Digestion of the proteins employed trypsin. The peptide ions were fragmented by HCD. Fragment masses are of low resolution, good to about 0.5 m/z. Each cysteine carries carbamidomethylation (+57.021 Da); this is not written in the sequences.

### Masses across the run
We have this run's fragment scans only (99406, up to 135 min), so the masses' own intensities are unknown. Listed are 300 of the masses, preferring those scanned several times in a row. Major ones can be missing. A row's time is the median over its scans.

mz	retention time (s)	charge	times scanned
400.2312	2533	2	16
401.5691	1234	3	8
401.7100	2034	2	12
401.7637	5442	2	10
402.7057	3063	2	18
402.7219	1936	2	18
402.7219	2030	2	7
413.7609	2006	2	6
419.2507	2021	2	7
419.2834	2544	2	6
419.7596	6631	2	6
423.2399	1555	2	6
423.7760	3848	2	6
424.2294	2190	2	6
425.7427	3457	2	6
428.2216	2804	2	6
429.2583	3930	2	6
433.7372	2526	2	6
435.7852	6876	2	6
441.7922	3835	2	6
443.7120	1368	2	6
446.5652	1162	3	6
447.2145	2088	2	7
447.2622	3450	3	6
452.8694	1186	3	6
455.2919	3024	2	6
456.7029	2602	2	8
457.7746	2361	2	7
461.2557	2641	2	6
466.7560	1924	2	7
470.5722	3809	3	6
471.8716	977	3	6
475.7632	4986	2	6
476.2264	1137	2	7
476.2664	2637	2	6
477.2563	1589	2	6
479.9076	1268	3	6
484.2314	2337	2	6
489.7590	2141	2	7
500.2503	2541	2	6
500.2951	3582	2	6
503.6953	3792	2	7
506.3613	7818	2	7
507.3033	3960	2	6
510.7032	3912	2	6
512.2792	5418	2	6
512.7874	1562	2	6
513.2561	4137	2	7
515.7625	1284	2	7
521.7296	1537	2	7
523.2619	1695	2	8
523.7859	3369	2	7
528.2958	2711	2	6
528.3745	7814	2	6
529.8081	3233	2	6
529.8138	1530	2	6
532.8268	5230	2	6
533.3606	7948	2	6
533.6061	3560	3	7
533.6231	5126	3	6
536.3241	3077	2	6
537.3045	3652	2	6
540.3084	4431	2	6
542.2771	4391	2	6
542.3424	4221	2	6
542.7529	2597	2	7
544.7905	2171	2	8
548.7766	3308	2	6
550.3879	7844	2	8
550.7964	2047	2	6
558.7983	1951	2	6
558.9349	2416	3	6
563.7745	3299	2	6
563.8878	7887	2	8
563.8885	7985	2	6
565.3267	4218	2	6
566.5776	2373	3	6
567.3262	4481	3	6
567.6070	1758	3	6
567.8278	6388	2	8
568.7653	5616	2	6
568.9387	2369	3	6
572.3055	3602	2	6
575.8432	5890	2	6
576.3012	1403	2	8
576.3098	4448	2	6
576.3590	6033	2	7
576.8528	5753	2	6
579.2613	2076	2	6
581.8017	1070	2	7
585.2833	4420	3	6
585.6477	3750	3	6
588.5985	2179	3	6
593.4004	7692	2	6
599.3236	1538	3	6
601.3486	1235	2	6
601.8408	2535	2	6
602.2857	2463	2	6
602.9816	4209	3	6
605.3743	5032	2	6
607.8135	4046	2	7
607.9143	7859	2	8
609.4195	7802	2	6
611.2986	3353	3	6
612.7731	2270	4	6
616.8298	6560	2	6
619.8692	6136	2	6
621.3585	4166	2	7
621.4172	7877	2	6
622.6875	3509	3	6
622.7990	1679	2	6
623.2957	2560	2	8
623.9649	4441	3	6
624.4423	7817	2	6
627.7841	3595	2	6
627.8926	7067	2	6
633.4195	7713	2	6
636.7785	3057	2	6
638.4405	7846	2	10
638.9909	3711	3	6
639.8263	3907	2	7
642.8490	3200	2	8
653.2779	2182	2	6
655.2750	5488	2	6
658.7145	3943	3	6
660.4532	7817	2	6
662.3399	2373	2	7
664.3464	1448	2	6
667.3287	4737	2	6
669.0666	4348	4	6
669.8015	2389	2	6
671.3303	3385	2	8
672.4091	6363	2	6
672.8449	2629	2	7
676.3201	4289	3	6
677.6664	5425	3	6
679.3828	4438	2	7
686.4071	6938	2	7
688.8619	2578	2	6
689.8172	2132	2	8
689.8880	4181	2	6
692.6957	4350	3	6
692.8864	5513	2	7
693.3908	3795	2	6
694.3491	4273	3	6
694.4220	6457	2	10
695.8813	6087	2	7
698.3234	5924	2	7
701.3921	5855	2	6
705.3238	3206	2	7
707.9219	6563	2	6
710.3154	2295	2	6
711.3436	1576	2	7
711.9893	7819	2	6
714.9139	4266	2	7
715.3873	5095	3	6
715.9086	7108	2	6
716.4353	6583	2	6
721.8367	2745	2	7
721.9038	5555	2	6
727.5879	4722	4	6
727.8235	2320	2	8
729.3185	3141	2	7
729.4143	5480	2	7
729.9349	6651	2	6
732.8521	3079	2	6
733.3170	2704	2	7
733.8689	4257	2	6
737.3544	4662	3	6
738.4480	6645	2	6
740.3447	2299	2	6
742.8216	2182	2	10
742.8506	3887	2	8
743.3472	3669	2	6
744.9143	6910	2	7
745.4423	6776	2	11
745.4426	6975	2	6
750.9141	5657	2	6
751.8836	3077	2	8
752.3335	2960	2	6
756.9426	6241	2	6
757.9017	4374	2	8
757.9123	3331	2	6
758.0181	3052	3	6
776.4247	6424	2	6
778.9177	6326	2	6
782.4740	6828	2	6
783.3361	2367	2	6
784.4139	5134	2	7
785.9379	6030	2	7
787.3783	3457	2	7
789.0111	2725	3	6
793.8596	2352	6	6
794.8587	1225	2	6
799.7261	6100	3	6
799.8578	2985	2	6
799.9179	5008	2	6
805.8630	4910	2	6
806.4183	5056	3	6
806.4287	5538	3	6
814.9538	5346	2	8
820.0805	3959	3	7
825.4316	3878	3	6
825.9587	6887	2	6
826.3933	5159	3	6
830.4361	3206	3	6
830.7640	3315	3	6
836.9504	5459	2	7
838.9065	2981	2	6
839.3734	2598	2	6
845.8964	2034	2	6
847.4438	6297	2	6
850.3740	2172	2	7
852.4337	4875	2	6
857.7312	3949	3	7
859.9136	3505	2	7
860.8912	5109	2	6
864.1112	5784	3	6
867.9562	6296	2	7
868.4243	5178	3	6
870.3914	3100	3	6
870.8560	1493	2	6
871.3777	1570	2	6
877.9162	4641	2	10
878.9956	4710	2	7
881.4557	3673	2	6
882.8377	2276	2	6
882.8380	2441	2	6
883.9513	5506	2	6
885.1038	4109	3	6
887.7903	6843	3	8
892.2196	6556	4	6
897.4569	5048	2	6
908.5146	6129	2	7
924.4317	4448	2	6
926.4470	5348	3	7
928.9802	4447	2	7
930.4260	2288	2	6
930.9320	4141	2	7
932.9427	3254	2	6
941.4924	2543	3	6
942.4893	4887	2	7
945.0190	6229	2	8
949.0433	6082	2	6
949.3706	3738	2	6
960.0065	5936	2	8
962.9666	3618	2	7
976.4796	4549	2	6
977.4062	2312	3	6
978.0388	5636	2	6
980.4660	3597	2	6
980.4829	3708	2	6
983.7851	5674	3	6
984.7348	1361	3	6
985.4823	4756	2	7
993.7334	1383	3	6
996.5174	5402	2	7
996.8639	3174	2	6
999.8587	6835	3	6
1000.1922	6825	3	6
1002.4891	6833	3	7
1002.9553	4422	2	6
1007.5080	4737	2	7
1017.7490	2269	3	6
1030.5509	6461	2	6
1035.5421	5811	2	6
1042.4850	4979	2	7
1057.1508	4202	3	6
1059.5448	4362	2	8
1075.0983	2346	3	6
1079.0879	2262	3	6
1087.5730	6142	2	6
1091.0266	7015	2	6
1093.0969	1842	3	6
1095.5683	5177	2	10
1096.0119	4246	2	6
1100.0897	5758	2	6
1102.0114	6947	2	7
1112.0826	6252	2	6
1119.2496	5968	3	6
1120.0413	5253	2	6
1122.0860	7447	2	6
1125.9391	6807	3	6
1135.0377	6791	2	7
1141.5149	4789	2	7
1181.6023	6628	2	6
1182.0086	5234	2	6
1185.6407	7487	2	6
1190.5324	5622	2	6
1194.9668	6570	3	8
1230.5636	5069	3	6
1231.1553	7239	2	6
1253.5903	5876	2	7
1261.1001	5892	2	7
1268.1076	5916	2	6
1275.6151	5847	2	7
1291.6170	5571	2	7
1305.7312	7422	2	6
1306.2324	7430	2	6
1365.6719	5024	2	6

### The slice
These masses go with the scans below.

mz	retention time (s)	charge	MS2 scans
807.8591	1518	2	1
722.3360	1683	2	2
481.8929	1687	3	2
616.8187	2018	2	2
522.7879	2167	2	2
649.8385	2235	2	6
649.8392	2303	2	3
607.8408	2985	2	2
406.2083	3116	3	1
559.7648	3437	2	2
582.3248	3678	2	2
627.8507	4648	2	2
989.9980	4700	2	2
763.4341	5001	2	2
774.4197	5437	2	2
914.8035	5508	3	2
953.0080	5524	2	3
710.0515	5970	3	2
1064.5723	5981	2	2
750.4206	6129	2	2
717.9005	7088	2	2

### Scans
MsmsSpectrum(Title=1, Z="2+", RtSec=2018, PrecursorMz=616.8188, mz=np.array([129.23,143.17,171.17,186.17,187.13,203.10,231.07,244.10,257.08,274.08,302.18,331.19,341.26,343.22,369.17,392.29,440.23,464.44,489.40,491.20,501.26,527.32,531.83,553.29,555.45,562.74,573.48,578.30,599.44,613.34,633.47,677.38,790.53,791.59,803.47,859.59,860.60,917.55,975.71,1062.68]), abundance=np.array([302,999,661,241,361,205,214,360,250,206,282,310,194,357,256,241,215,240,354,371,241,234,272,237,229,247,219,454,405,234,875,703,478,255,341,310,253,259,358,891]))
Peaks accounted for: y3 +PSK 331.19 | y4 +C 491.20 | y5 +S 578.30 | y6 +V 677.38 | y7 +L 790.53 | y9 +GQ 975.71 | y10 +S 1062.68 | y10^2 531.83 | b2 +AV 171.17 | y1-18 129.23 | a2 143.17 | y7 isotope 791.59
Possible sequences:
1) AVSGQLVSCPSK: 99%

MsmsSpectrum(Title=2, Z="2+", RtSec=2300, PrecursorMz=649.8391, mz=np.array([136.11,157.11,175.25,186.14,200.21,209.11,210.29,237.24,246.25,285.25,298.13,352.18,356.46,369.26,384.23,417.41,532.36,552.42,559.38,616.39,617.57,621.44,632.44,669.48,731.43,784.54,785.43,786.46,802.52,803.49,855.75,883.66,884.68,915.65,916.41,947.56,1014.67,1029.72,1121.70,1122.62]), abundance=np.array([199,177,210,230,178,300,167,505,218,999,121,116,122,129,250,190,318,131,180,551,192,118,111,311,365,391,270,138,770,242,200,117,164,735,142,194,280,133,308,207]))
Peaks accounted for: y1 +R 175.25 | y5 559.38 | y6 +G 616.39 | y7 +D 731.43 | y8 +A 802.52 | y9 +I 915.65 | y10 +V 1014.67 | b2 +VG 157.11 | b3 +Q 285.25 | b4 +V 384.23 | y6 isotope 617.57 | y8 isotope 803.49
Possible sequences:
1) VGQVIADGPASER: 99%

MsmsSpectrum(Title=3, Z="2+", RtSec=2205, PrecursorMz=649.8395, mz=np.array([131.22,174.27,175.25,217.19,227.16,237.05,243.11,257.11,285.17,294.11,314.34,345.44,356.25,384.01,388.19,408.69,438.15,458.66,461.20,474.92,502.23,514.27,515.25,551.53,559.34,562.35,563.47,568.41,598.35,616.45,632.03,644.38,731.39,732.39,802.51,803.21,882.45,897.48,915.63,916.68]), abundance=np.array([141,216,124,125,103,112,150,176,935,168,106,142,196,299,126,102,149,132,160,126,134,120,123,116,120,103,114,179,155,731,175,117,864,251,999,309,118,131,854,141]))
The same precursor as scan 2, but 2 min earlier. Shared peaks include that scan's b3, y5, y6, y7, y8 and y9.
Peaks accounted for: y5 559.34 | y6 +G 616.45 | y7 +D 731.39 | y8 +A 802.51 | y9 +I 915.63 | b3 +VGQ 285.17 | b6 +VIA 568.41 | y6-18 598.35 | y9-18 897.48 | a3 257.11 | a4 356.25 | y7 isotope 732.39 | y9 isotope 916.68
Possible sequences:
1) VGQVIADGPASER: 99%

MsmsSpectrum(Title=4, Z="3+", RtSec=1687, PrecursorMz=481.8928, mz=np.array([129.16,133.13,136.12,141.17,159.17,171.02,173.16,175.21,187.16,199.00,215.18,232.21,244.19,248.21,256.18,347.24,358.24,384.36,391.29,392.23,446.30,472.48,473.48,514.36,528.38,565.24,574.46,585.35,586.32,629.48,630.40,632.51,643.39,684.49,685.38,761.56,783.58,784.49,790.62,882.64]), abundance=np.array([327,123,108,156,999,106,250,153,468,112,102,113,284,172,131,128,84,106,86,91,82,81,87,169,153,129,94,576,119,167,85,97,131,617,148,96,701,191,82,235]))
Peaks accounted for: y1 +R 175.21 | y3 +SE 391.29 | y4 +H 528.38 | y5 +G 585.35 | y6 +V 684.49 | y7 +V 783.58 | y7^2 392.23 | y8 +V 882.64 | y10^2 +SC 565.24 | y12^2 +GA 629.48 | b2 +DA 187.16 | b3 +G 244.19 | b7-18 643.39 | a2 159.17 | y5 isotope 586.32 | y6 isotope 685.38 | y7 isotope 784.49
Possible sequences:
1) DAGASCVVVGHSER: 99%

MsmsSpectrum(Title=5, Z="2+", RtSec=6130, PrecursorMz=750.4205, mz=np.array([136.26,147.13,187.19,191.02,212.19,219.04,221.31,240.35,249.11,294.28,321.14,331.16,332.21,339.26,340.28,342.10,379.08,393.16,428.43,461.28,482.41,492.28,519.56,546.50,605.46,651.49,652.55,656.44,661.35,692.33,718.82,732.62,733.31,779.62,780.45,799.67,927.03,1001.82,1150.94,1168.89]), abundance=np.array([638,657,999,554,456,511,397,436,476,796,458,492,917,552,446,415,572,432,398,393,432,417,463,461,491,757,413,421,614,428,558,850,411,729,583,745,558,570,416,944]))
Peaks accounted for: y1 +K 147.13 | y2 +F 294.28 | y5 +PFL 651.49 | y6 +K 779.62 | y9 +ELF 1168.89 | b2 +M[Oxidation]A 219.04 | b3 +L 332.21 | b4 +E 461.28 | a2 191.02 | y5 isotope 652.55
Possible sequences:
1) M[Oxidation]ALELFKPFLFK: 99%

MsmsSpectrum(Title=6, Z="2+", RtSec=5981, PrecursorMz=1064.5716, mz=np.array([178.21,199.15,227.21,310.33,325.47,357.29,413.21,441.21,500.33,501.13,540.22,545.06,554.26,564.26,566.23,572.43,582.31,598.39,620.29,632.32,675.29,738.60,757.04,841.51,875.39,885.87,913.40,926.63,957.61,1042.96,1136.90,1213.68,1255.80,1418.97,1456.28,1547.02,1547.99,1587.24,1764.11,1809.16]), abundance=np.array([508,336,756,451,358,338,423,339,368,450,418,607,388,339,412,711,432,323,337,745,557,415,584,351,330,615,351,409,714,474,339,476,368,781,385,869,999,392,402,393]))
Peaks accounted for: y3 +HER 441.21 | y4 +I 554.26 | y11 1255.80 | y12 +Y 1418.97 | y14 +GA 1547.02 | b7 582.31 | b19^2 913.40 | y14 isotope 1547.99
Possible sequences:
1) IAGGAVIGAYSVITDSVIHER: 90%

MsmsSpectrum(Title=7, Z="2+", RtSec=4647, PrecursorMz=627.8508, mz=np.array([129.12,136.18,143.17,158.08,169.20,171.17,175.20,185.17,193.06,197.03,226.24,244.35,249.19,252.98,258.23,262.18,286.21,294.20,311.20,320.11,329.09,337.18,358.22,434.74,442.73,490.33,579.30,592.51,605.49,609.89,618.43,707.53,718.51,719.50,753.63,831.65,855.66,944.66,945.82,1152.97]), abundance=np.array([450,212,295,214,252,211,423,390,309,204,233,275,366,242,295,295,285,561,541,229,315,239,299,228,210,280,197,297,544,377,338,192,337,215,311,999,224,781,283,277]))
Peaks accounted for: y2 +DK 262.18 | y4 +EV 490.33 | y5 +D 605.49 | y6 +L 718.51 | y7 +L 831.65 | y8 +I 944.66 | b3 +NPV 311.20 | y1-18 129.12 | y2-18 244.35 | b3-17 294.20 | precursor-18^2 618.43 | y8 isotope 945.82
Possible sequences:
1) NPVILLDEVDK: 99%

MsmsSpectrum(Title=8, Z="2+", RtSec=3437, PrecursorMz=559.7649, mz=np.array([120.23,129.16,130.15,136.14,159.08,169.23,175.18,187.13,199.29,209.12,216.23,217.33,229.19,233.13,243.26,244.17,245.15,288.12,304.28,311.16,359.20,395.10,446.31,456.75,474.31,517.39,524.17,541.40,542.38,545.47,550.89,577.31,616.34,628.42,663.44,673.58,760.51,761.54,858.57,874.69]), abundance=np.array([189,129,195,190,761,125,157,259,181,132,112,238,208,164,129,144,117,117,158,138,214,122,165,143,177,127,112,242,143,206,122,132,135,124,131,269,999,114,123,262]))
Peaks accounted for: y1 +R 175.18 | y2 +L 288.12 | y4 +DA 474.31 | y5 +A 545.47 | y6 +Q 673.58 | y7 +S 760.51 | b4 446.31 | b6-17 628.42 | b3 or y3 359.20 | precursor-18^2 550.89 | imm W 159.08 | y7 isotope 761.54
Possible sequences:
1) DGWSQADALR: 99%

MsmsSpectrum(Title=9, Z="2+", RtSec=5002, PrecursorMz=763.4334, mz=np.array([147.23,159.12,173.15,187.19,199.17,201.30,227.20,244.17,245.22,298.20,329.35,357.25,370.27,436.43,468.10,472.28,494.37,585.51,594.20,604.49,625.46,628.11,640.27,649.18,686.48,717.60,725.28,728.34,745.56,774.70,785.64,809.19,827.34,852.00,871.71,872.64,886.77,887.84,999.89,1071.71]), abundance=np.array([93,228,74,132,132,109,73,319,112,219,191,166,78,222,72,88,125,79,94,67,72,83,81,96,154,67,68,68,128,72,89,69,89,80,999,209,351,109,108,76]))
Peaks accounted for: y4 472.28 | y5 +L 585.51 | y6 +T 686.48 | y7 +V 785.64 | y8 +T 886.77 | y9 +L 999.89 | y12^2 +PEA 649.18 | b2 +TG 159.12 | b7 640.27 | y2-18 244.17 | y3-18 357.25 | y8 isotope 887.84
Possible sequences:
1) TGAPEALTVTLPLSR: 99%

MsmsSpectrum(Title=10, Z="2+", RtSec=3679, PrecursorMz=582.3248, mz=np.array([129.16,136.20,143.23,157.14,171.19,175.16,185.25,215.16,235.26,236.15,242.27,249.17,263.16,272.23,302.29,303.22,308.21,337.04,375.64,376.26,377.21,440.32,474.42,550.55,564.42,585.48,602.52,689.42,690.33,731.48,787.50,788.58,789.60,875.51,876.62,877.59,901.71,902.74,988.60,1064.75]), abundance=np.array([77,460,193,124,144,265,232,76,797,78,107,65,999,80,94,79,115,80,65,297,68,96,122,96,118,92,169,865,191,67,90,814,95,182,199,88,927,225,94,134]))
Peaks accounted for: y1 +R 175.16 | y4 +AID 474.42 | y5 +Q 602.52 | y6 +S 689.42 | y7 +V 788.58 | y8 +L 901.71 | y9 +Y 1064.75 | b2 +VY 263.16 | b3 +L 376.26 | y1-18 157.14 | y2-18 272.23 | y5-17 585.48 | a2 235.26 | imm Y 136.20 | b3 isotope 377.21 | y6 isotope 690.33 | y7 isotope 789.60 | y8 isotope 902.74
Possible sequences:
1) VYLVSQAIDR: 99%

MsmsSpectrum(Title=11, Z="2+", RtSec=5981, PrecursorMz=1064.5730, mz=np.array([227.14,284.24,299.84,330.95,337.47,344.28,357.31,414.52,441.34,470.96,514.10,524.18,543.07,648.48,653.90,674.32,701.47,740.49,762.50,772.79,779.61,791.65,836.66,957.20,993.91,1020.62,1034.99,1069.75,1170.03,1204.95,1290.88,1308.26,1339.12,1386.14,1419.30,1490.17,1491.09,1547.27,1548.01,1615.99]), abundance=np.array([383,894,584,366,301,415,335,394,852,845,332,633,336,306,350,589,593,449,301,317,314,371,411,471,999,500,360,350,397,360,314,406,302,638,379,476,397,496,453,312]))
Peaks accounted for: y3 +HER 441.34 | y6 +SVI 740.49 | y9 +ITD 1069.75 | y13 1490.17 | y14 +G 1547.27 | y13 isotope 1491.09
Possible sequences:
1) IAGGAVIGAYSVITDSVIHER: 90%

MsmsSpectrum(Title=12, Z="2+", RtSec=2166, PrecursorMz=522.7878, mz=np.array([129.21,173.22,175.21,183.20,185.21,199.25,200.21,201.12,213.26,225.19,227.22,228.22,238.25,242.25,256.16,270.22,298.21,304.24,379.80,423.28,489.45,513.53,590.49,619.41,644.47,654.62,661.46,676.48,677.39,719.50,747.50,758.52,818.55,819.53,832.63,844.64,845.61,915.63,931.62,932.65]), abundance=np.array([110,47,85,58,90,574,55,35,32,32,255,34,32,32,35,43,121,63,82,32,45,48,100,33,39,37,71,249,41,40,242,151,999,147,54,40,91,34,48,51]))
Peaks accounted for: y1 +R 175.21 | y2 +E 304.24 | y5 +SVE 619.41 | y6 +G 676.48 | y7 +A 747.50 | y8 +A 818.55 | y9 +I 931.62 | b2 +LI 227.22 | b3 +A 298.21 | b6 +AGS 513.53 | a2 199.25 | y6 isotope 677.39 | y8 isotope 819.53
Possible sequences:
1) LIAAGSVEER: 99%

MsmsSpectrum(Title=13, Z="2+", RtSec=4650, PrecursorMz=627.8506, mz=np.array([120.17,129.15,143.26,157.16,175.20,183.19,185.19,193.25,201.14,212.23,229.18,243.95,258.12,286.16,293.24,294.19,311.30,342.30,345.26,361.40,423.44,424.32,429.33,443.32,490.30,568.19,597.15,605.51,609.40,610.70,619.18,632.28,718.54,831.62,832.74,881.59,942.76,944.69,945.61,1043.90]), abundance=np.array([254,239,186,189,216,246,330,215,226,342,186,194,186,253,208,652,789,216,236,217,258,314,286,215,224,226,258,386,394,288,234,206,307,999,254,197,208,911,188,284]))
Same precursor as scan 7 and at about the same time. The peaks in common include scan 7's b3, y4, y5, y6, y7 and y8.
Peaks accounted for: y3 +VDK 361.40 | y4 +E 490.30 | y5 +D 605.51 | y6 +L 718.54 | y7 +L 831.62 | y8 +I 944.69 | b2 +NP 212.23 | b3 +V 311.30 | b4 +I 424.32 | y1-18 129.15 | b3-18 293.24 | precursor-18^2 619.18 | y7 isotope 832.74 | y8 isotope 945.61
Possible sequences:
1) NPVILLDEVDK: 99%

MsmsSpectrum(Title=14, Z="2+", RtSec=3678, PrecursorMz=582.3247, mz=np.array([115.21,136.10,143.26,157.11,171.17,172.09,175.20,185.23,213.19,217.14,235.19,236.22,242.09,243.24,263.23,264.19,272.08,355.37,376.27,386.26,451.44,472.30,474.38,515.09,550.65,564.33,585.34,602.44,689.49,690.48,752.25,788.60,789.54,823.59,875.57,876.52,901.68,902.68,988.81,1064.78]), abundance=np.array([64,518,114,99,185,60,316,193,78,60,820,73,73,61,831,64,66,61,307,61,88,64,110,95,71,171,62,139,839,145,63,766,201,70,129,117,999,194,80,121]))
Same precursor as scan 10 and at about the same time. Shared peaks include scan 10's b3, y1, y4, y5, y6, y7, y8 and y9.
Peaks accounted for: y1 +R 175.20 | y4 +AID 474.38 | y5 +Q 602.44 | y6 +S 689.49 | y7 +V 788.60 | y8 +L 901.68 | y8^2 451.44 | y9 +Y 1064.78 | b2 +VY 263.23 | b3 +L 376.27 | y5-17 585.34 | a2 235.19 | imm Y 136.10 | y7 isotope 789.54 | y8 isotope 902.68
Possible sequences:
1) VYLVSQAIDR: 99%

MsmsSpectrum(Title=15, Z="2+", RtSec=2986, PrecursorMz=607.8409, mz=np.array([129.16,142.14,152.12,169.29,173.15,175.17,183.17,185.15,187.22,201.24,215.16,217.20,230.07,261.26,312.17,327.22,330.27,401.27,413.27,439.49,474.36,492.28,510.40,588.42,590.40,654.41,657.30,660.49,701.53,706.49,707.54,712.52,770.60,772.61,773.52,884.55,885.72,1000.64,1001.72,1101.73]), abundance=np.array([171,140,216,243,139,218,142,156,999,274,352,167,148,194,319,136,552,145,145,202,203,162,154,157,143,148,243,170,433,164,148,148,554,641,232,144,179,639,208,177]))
Peaks accounted for: y2 +NK 261.26 | y4 +NV 474.36 | y5 +N 588.42 | y6 +L 701.53 | y7 +A 772.61 | y8 +L 885.72 | y9 +D 1000.64 | y10 +T 1101.73 | b2 +LT 215.16 | b3 +D 330.27 | y1-18 129.16 | b3-18 312.17 | a2 187.22 | y7 isotope 773.52 | y9 isotope 1001.72
Possible sequences:
1) LTDLALNNVNK: 99%

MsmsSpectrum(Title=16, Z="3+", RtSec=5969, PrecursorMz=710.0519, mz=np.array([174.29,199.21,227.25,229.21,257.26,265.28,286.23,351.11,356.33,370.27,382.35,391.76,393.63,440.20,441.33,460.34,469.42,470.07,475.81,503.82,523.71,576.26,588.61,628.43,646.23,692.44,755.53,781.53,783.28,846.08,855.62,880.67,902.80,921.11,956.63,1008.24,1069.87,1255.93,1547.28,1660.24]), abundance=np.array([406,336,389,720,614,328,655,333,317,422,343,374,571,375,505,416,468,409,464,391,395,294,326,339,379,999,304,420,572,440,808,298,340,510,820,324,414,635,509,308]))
Peaks accounted for: y3 +HER 441.33 | y7 855.62 | y8 +T 956.63 | y9 +I 1069.87 | y11 +SV 1255.93 | y11^2 628.43 | y15 1660.24 | y20^2 1008.24 | b5 370.27 | b6 +V 469.42 | y10-18^2 576.26
Possible sequences:
1) IAGGAVIGAYSVITDSVIHER: 90%

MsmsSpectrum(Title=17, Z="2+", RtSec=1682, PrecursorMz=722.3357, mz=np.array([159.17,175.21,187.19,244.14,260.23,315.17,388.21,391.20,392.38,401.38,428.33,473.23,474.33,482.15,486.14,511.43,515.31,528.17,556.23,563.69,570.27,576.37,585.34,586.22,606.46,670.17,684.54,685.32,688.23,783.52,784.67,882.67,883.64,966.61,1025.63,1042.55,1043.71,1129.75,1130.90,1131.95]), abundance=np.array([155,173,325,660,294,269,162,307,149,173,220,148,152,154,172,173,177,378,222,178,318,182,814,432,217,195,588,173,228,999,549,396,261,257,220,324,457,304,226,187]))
The same neutral mass as scan 4, in a different charge state and at about the same time. Shared peaks include scan 4's b3, y1, y3, y4, y5, y6, y7 and y8.
Peaks accounted for: y1 +R 175.21 | y3 +SE 391.20 | y4 +H 528.17 | y5 +G 585.34 | y6 +V 684.54 | y7 +V 783.52 | y8 +V 882.67 | y9 +C 1042.55 | y10 +S 1129.75 | b2 +DA 187.19 | b3 +G 244.14 | b4 +A 315.17 | y4-17 511.43 | a2 159.17 | y9-17 or a11 1025.63 | y7 isotope 784.67 | y8 isotope 883.64 | y10 isotope 1130.90
Possible sequences:
1) DAGASCVVVGHSER: 99%

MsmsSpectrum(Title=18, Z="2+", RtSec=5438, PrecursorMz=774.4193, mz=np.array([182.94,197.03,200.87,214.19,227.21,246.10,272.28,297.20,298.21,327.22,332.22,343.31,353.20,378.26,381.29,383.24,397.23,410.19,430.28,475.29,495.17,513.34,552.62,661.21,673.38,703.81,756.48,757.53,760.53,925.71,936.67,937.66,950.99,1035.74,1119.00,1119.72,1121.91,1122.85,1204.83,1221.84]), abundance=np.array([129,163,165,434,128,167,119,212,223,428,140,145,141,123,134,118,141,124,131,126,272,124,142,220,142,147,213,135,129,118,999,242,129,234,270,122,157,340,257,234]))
Peaks accounted for: y8 936.67 | y9 +V 1035.74 | y10 +S 1122.85 | y11 +V 1221.84 | b2 +VN 214.19 | b3 +I 327.22 | b5 +VS 513.34 | y11-17 1204.83 | y8 isotope 937.66
Possible sequences:
1) VNIVSVPFDDLTTK: 90%

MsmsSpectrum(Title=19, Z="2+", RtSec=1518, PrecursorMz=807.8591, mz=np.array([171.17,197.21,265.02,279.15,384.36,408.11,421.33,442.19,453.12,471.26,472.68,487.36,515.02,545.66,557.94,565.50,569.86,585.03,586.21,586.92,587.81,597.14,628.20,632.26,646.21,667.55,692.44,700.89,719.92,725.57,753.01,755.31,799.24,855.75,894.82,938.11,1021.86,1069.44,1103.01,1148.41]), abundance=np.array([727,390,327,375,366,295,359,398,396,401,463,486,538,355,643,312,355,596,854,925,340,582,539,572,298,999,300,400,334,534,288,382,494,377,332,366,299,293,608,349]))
Peaks accounted for: nothing assigned
Possible sequences: unknown

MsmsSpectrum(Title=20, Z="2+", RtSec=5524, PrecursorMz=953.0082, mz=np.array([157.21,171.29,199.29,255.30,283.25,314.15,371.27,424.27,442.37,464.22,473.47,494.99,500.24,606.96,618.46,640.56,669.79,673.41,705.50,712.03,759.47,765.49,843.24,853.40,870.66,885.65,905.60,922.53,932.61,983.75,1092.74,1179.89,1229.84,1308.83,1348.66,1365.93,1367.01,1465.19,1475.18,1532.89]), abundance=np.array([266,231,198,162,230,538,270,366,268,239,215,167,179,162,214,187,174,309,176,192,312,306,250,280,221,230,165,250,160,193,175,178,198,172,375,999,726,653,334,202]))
Peaks accounted for: y10 1092.74 | y11 +S 1179.89 | y12 +E 1308.83 | y13 +G 1365.93 | y14 +V 1465.19 | b2 +VA 171.29 | b10 870.66 | b11 +L 983.75 | y1-18 157.21 | y8-17 905.60 | y13 isotope 1367.01
Possible sequences:
1) VAGNVVGESGLGTLEYAIR: 90%

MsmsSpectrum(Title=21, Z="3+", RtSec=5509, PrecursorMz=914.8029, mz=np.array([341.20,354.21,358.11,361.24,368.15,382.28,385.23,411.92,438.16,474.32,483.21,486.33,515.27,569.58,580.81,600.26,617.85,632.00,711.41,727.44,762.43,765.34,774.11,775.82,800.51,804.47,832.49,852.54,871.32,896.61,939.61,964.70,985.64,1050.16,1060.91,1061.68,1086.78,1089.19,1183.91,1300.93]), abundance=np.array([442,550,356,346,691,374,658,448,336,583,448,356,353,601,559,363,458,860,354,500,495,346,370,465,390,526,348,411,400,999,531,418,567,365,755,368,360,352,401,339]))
Peaks accounted for: y3 +PIR 385.23 | y4 +T 486.33 | y7 +ADQ 800.51 | y8 +A 871.32 | y9 +N 985.64 | y10 +T 1086.78 | b3 +GYH 358.11 | b7 832.49 | b8^2 +D 474.32
Possible sequences:
1) GYHIM[Oxidation]LTDLPQGVTLTNAADQTPIR as its M+1 isotope: 99%

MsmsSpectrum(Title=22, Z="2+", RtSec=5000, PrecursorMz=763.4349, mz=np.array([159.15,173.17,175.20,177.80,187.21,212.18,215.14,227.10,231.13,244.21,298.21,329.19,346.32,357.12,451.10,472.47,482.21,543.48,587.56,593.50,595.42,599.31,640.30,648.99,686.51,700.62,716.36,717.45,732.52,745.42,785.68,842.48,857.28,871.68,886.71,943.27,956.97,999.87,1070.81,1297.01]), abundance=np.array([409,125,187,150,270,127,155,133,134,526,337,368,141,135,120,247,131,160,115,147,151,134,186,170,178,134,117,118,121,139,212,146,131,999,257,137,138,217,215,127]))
The same precursor as scan 9 and at about the same time. The peaks in common include scan 9's b2, y4, y6, y7, y8, y9 and y12^2.
Peaks accounted for: y1 +R 175.20 | y4 +PLS 472.47 | y6 +TL 686.51 | y7 +V 785.68 | y8 +T 886.71 | y9 +L 999.87 | y10 +A 1070.81 | y12 +PE 1297.01 | y12^2 648.99 | b2 +TG 159.15 | y2-18 244.21 | b3-18 212.18 | b7 or y12-18^2 640.30
Possible sequences:
1) TGAPEALTVTLPLSR: 99%

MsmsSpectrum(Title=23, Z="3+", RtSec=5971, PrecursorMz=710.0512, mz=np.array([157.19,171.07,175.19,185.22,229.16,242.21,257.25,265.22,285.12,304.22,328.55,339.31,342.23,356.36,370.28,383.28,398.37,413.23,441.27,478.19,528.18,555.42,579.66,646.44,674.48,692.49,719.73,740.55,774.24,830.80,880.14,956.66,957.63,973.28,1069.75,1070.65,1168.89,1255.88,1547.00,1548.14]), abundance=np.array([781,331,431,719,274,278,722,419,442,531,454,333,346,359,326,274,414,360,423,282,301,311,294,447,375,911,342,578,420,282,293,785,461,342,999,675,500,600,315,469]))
The same neutral mass as scan 11, in a different charge state and at about the same time. Recurring here: that scan's y3, y6, y9 and y14.
Peaks accounted for: y1 +R 175.19 | y2 +E 304.22 | y3 +H 441.27 | y6 +SVI 740.55 | y8 +TD 956.66 | y9 +I 1069.75 | y10 +V 1168.89 | y11 +S 1255.88 | y14 +GAY 1547.00 | y14^2 774.24 | y15^2 +I 830.80 | y16^2 +V 880.14 | b2 +IA 185.22 | b3 +G 242.21 | b5 +GA 370.28 | a2 or y1-18 157.19 | y8 isotope 957.63 | y9 isotope 1070.65
Possible sequences:
1) IAGGAVIGAYSVITDSVIHER: 99%

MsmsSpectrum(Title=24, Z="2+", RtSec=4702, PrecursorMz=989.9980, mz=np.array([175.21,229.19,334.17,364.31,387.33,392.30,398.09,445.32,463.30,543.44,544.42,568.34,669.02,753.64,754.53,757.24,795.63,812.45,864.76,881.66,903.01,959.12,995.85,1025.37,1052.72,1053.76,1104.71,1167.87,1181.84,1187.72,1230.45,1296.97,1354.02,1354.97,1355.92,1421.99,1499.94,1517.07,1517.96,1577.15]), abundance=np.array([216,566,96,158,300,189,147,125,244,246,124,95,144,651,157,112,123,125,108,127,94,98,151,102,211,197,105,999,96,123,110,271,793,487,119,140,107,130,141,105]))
Peaks accounted for: y1 +R 175.21 | y3 +VI 387.33 | y5 +GV 543.44 | y7 +PI 753.64 | y8 +Q 881.66 | y9 +N 995.85 | y10 +G 1052.72 | y11 +N[Deamidated] 1167.87 | y12 +E 1296.97 | y13 +G 1354.02 | y14 +Y 1517.07 | b2 +VE 229.19 | b3 +Y 392.30 | b4 +A 463.30 | b7 +YGE 812.45 | y14-17 1499.94 | b4-18 445.32 | a3 364.31 | y7 isotope 754.53 | y13 isotope 1354.97 | y14 isotope 1517.96
Possible sequences:
1) VEYAYGEN[Deamidated]GNQPIGVVIR: 85%
2) VEYAYGENGN[Deamidated]QPIGVVIR: 10%

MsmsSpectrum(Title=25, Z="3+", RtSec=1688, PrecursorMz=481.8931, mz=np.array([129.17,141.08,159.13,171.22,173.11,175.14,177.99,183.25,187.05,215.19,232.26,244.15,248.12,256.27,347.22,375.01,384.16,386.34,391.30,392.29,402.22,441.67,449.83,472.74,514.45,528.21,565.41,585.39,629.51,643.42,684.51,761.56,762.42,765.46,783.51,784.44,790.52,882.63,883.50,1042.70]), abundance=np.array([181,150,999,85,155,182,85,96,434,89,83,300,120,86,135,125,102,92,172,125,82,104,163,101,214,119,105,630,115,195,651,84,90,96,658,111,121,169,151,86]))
The same neutral mass as scan 17, at another charge and at about the same time. Recurring here: that scan's y1, y3, y4, y5, y6, y7, y8 and y9.
Peaks accounted for: y1 +R 175.14 | y3 +SE 391.30 | y4 +H 528.21 | y5 +G 585.39 | y6 +V 684.51 | y7 +V 783.51 | y8 +V 882.63 | y8^2 441.67 | y9 +C 1042.70 | y10^2 +S 565.41 | y12^2 +GA 629.51 | b2 +DA 187.05 | b3 +G 244.15 | b5 +AS 402.22 | b7-18 643.42 | b10-18^2 449.83 | a2 159.13 | y7 isotope 784.44
Possible sequences:
1) DAGASCVVVGHSER: 99%

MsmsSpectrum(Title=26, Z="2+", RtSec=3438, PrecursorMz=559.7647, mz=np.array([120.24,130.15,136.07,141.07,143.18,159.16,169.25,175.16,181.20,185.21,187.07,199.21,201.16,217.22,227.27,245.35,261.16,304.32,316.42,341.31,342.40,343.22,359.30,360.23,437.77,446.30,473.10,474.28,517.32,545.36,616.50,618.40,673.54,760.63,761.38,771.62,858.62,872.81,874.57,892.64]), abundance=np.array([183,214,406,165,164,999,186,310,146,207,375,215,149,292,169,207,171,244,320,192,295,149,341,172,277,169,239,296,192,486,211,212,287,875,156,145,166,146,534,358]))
Same precursor as scan 8 and at about the same time. The peaks in common include scan 8's b4, y1, y4, y5, y6 and y7.
Peaks accounted for: y1 +R 175.16 | y4 +DAL 474.28 | y5 +A 545.36 | y6 +Q 673.54 | y7 +S 760.63 | b4 446.30 | y3-17 342.40 | b3-18 or y3-18 341.31 | y3 or b3 359.30 | imm W 159.16
Possible sequences:
1) DGWSQADALR: 99%

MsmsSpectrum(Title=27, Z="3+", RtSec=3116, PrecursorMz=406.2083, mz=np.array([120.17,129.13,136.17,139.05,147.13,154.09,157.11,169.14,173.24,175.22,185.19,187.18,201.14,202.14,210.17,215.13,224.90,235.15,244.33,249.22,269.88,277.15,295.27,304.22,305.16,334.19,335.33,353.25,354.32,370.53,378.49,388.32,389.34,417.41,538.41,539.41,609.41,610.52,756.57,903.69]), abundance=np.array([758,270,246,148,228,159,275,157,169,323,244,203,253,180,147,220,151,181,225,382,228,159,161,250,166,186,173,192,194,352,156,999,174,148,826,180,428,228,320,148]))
Peaks accounted for: y1 +R 175.22 | y2 +E 304.22 | y4 +PH 538.41 | y4^2 269.88 | y5 +A 609.41 | y6 +F 756.57 | b2 +IA 185.19 | imm F 120.17 | y4 isotope 539.41 | y5 isotope 610.52
Possible sequences:
1) IAEFFAPHER: 99%

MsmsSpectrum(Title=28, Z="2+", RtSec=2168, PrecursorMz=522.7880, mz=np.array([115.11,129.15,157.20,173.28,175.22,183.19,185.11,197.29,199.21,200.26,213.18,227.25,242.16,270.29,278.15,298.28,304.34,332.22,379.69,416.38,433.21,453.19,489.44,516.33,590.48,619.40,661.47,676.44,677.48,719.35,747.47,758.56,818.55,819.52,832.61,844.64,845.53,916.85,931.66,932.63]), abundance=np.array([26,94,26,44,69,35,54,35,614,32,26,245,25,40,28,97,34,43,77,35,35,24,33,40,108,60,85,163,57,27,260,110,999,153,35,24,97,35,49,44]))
Same precursor as scan 12 and at about the same time. Shared peaks include that scan's b3, y1, y2, y5, y6, y7, y8 and y9.
Peaks accounted for: y1 +R 175.22 | y2 +E 304.34 | y3 +E 433.21 | y5 +SV 619.40 | y6 +G 676.44 | y7 +A 747.47 | y8 +A 818.55 | y9 +I 931.66 | b2 +LI 227.25 | b3 +A 298.28 | y1-18 157.20 | a2 199.21 | a3 270.29 | y6 isotope 677.48 | y8 isotope 819.52
Possible sequences:
1) LIAAGSVEER: 99%

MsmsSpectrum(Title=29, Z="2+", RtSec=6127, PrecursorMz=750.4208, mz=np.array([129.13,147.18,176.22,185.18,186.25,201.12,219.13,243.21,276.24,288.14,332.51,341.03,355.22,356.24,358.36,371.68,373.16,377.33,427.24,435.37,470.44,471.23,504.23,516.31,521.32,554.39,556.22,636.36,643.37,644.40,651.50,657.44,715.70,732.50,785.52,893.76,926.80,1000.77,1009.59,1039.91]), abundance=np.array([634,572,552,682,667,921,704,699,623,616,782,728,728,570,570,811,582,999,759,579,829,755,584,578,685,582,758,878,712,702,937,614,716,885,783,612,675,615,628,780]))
Same precursor as scan 5 and at about the same time. Recurring here: scan 5's b2, b3, y1 and y5.
Peaks accounted for: y1 +K 147.18 | y4 +FLF 554.39 | y5 +P 651.50 | y7 +FK 926.80 | y8 +L 1039.91 | b2 +M[Oxidation]A 219.13 | b3 +L 332.51
Possible sequences:
1) M[Oxidation]ALELFKPFLFK: 99%

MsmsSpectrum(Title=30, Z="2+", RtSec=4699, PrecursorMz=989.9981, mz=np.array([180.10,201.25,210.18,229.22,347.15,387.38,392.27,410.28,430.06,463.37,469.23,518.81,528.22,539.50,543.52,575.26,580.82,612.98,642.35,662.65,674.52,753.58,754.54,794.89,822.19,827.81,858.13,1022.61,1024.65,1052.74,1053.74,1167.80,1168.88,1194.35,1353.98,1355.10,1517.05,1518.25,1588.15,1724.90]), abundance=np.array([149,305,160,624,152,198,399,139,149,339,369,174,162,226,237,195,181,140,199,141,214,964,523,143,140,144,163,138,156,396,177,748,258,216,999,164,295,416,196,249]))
Same precursor as scan 24 and at about the same time. Recurring here: scan 24's b4, y3, y5, y7, y10, y11, y13 and y14.
Peaks accounted for: y3 +VIR 387.38 | y5 +GV 543.52 | y7 +PI 753.58 | y10 +GNQ 1052.74 | y11 +N[Deamidated] 1167.80 | y13 +GE 1353.98 | y14 +Y 1517.05 | y15^2 +A 794.89 | b2 +VE 229.22 | b3 +Y 392.27 | b4 +A 463.37 | a2 201.25 | y7 isotope 754.54 | y10 isotope 1053.74 | y11 isotope 1168.88 | y13 isotope 1355.10
Possible sequences:
1) VEYAYGEN[Deamidated]GNQPIGVVIR: 90%

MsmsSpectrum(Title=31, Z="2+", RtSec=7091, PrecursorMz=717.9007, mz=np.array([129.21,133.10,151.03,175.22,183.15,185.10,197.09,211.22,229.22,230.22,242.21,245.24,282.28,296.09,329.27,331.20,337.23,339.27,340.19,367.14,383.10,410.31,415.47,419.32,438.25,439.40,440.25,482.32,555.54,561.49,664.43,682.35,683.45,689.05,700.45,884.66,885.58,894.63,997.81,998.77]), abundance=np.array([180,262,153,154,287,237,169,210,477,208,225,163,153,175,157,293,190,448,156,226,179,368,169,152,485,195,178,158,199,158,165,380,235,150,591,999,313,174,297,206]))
Peaks accounted for: y1 +R 175.22 | y5 561.49 | y8 +PLL 884.66 | y9 +L 997.81 | b2 +[Gln->pyro-Glu]-QV 211.22 | b3 +A 282.28 | b4 +G 339.27 | b5 +V 438.25 | a2 183.15 | a5 410.31 | b5 isotope 439.40 | y8 isotope 885.58 | y9 isotope 998.77
Possible sequences:
1) [Gln->pyro-Glu]-QVAGVLPLLDAAER: 85%

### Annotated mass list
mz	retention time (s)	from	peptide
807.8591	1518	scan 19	no label
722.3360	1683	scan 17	DAGASCVVVGHSER
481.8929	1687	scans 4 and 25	DAGASCVVVGHSER
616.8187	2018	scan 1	AVSGQLVSCPSK
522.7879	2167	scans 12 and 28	LIAAGSVEER
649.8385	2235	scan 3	VGQVIADGPASER
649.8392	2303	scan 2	VGQVIADGPASER
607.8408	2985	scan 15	LTDLALNNVNK
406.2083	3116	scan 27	IAEFFAPHER
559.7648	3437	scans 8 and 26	DGWSQADALR
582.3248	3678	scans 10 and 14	VYLVSQAIDR
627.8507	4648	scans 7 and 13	NPVILLDEVDK
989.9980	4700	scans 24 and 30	VEYAYGEN[Deamidated]GNQPIGVVIR
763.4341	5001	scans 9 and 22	TGAPEALTVTLPLSR
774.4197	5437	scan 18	VNIVSVPFDDLTTK
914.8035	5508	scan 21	GYHIM[Oxidation]LTDLPQGVTLTNAADQTPIR as its M+1 isotope
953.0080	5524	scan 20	VAGNVVGESGLGTLEYAIR
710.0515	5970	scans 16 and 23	IAGGAVIGAYSVITDSVIHER
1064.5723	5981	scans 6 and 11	IAGGAVIGAYSVITDSVIHER
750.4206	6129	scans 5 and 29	M[Oxidation]ALELFKPFLFK
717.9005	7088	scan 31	[Gln->pyro-Glu]-QVAGVLPLLDAAER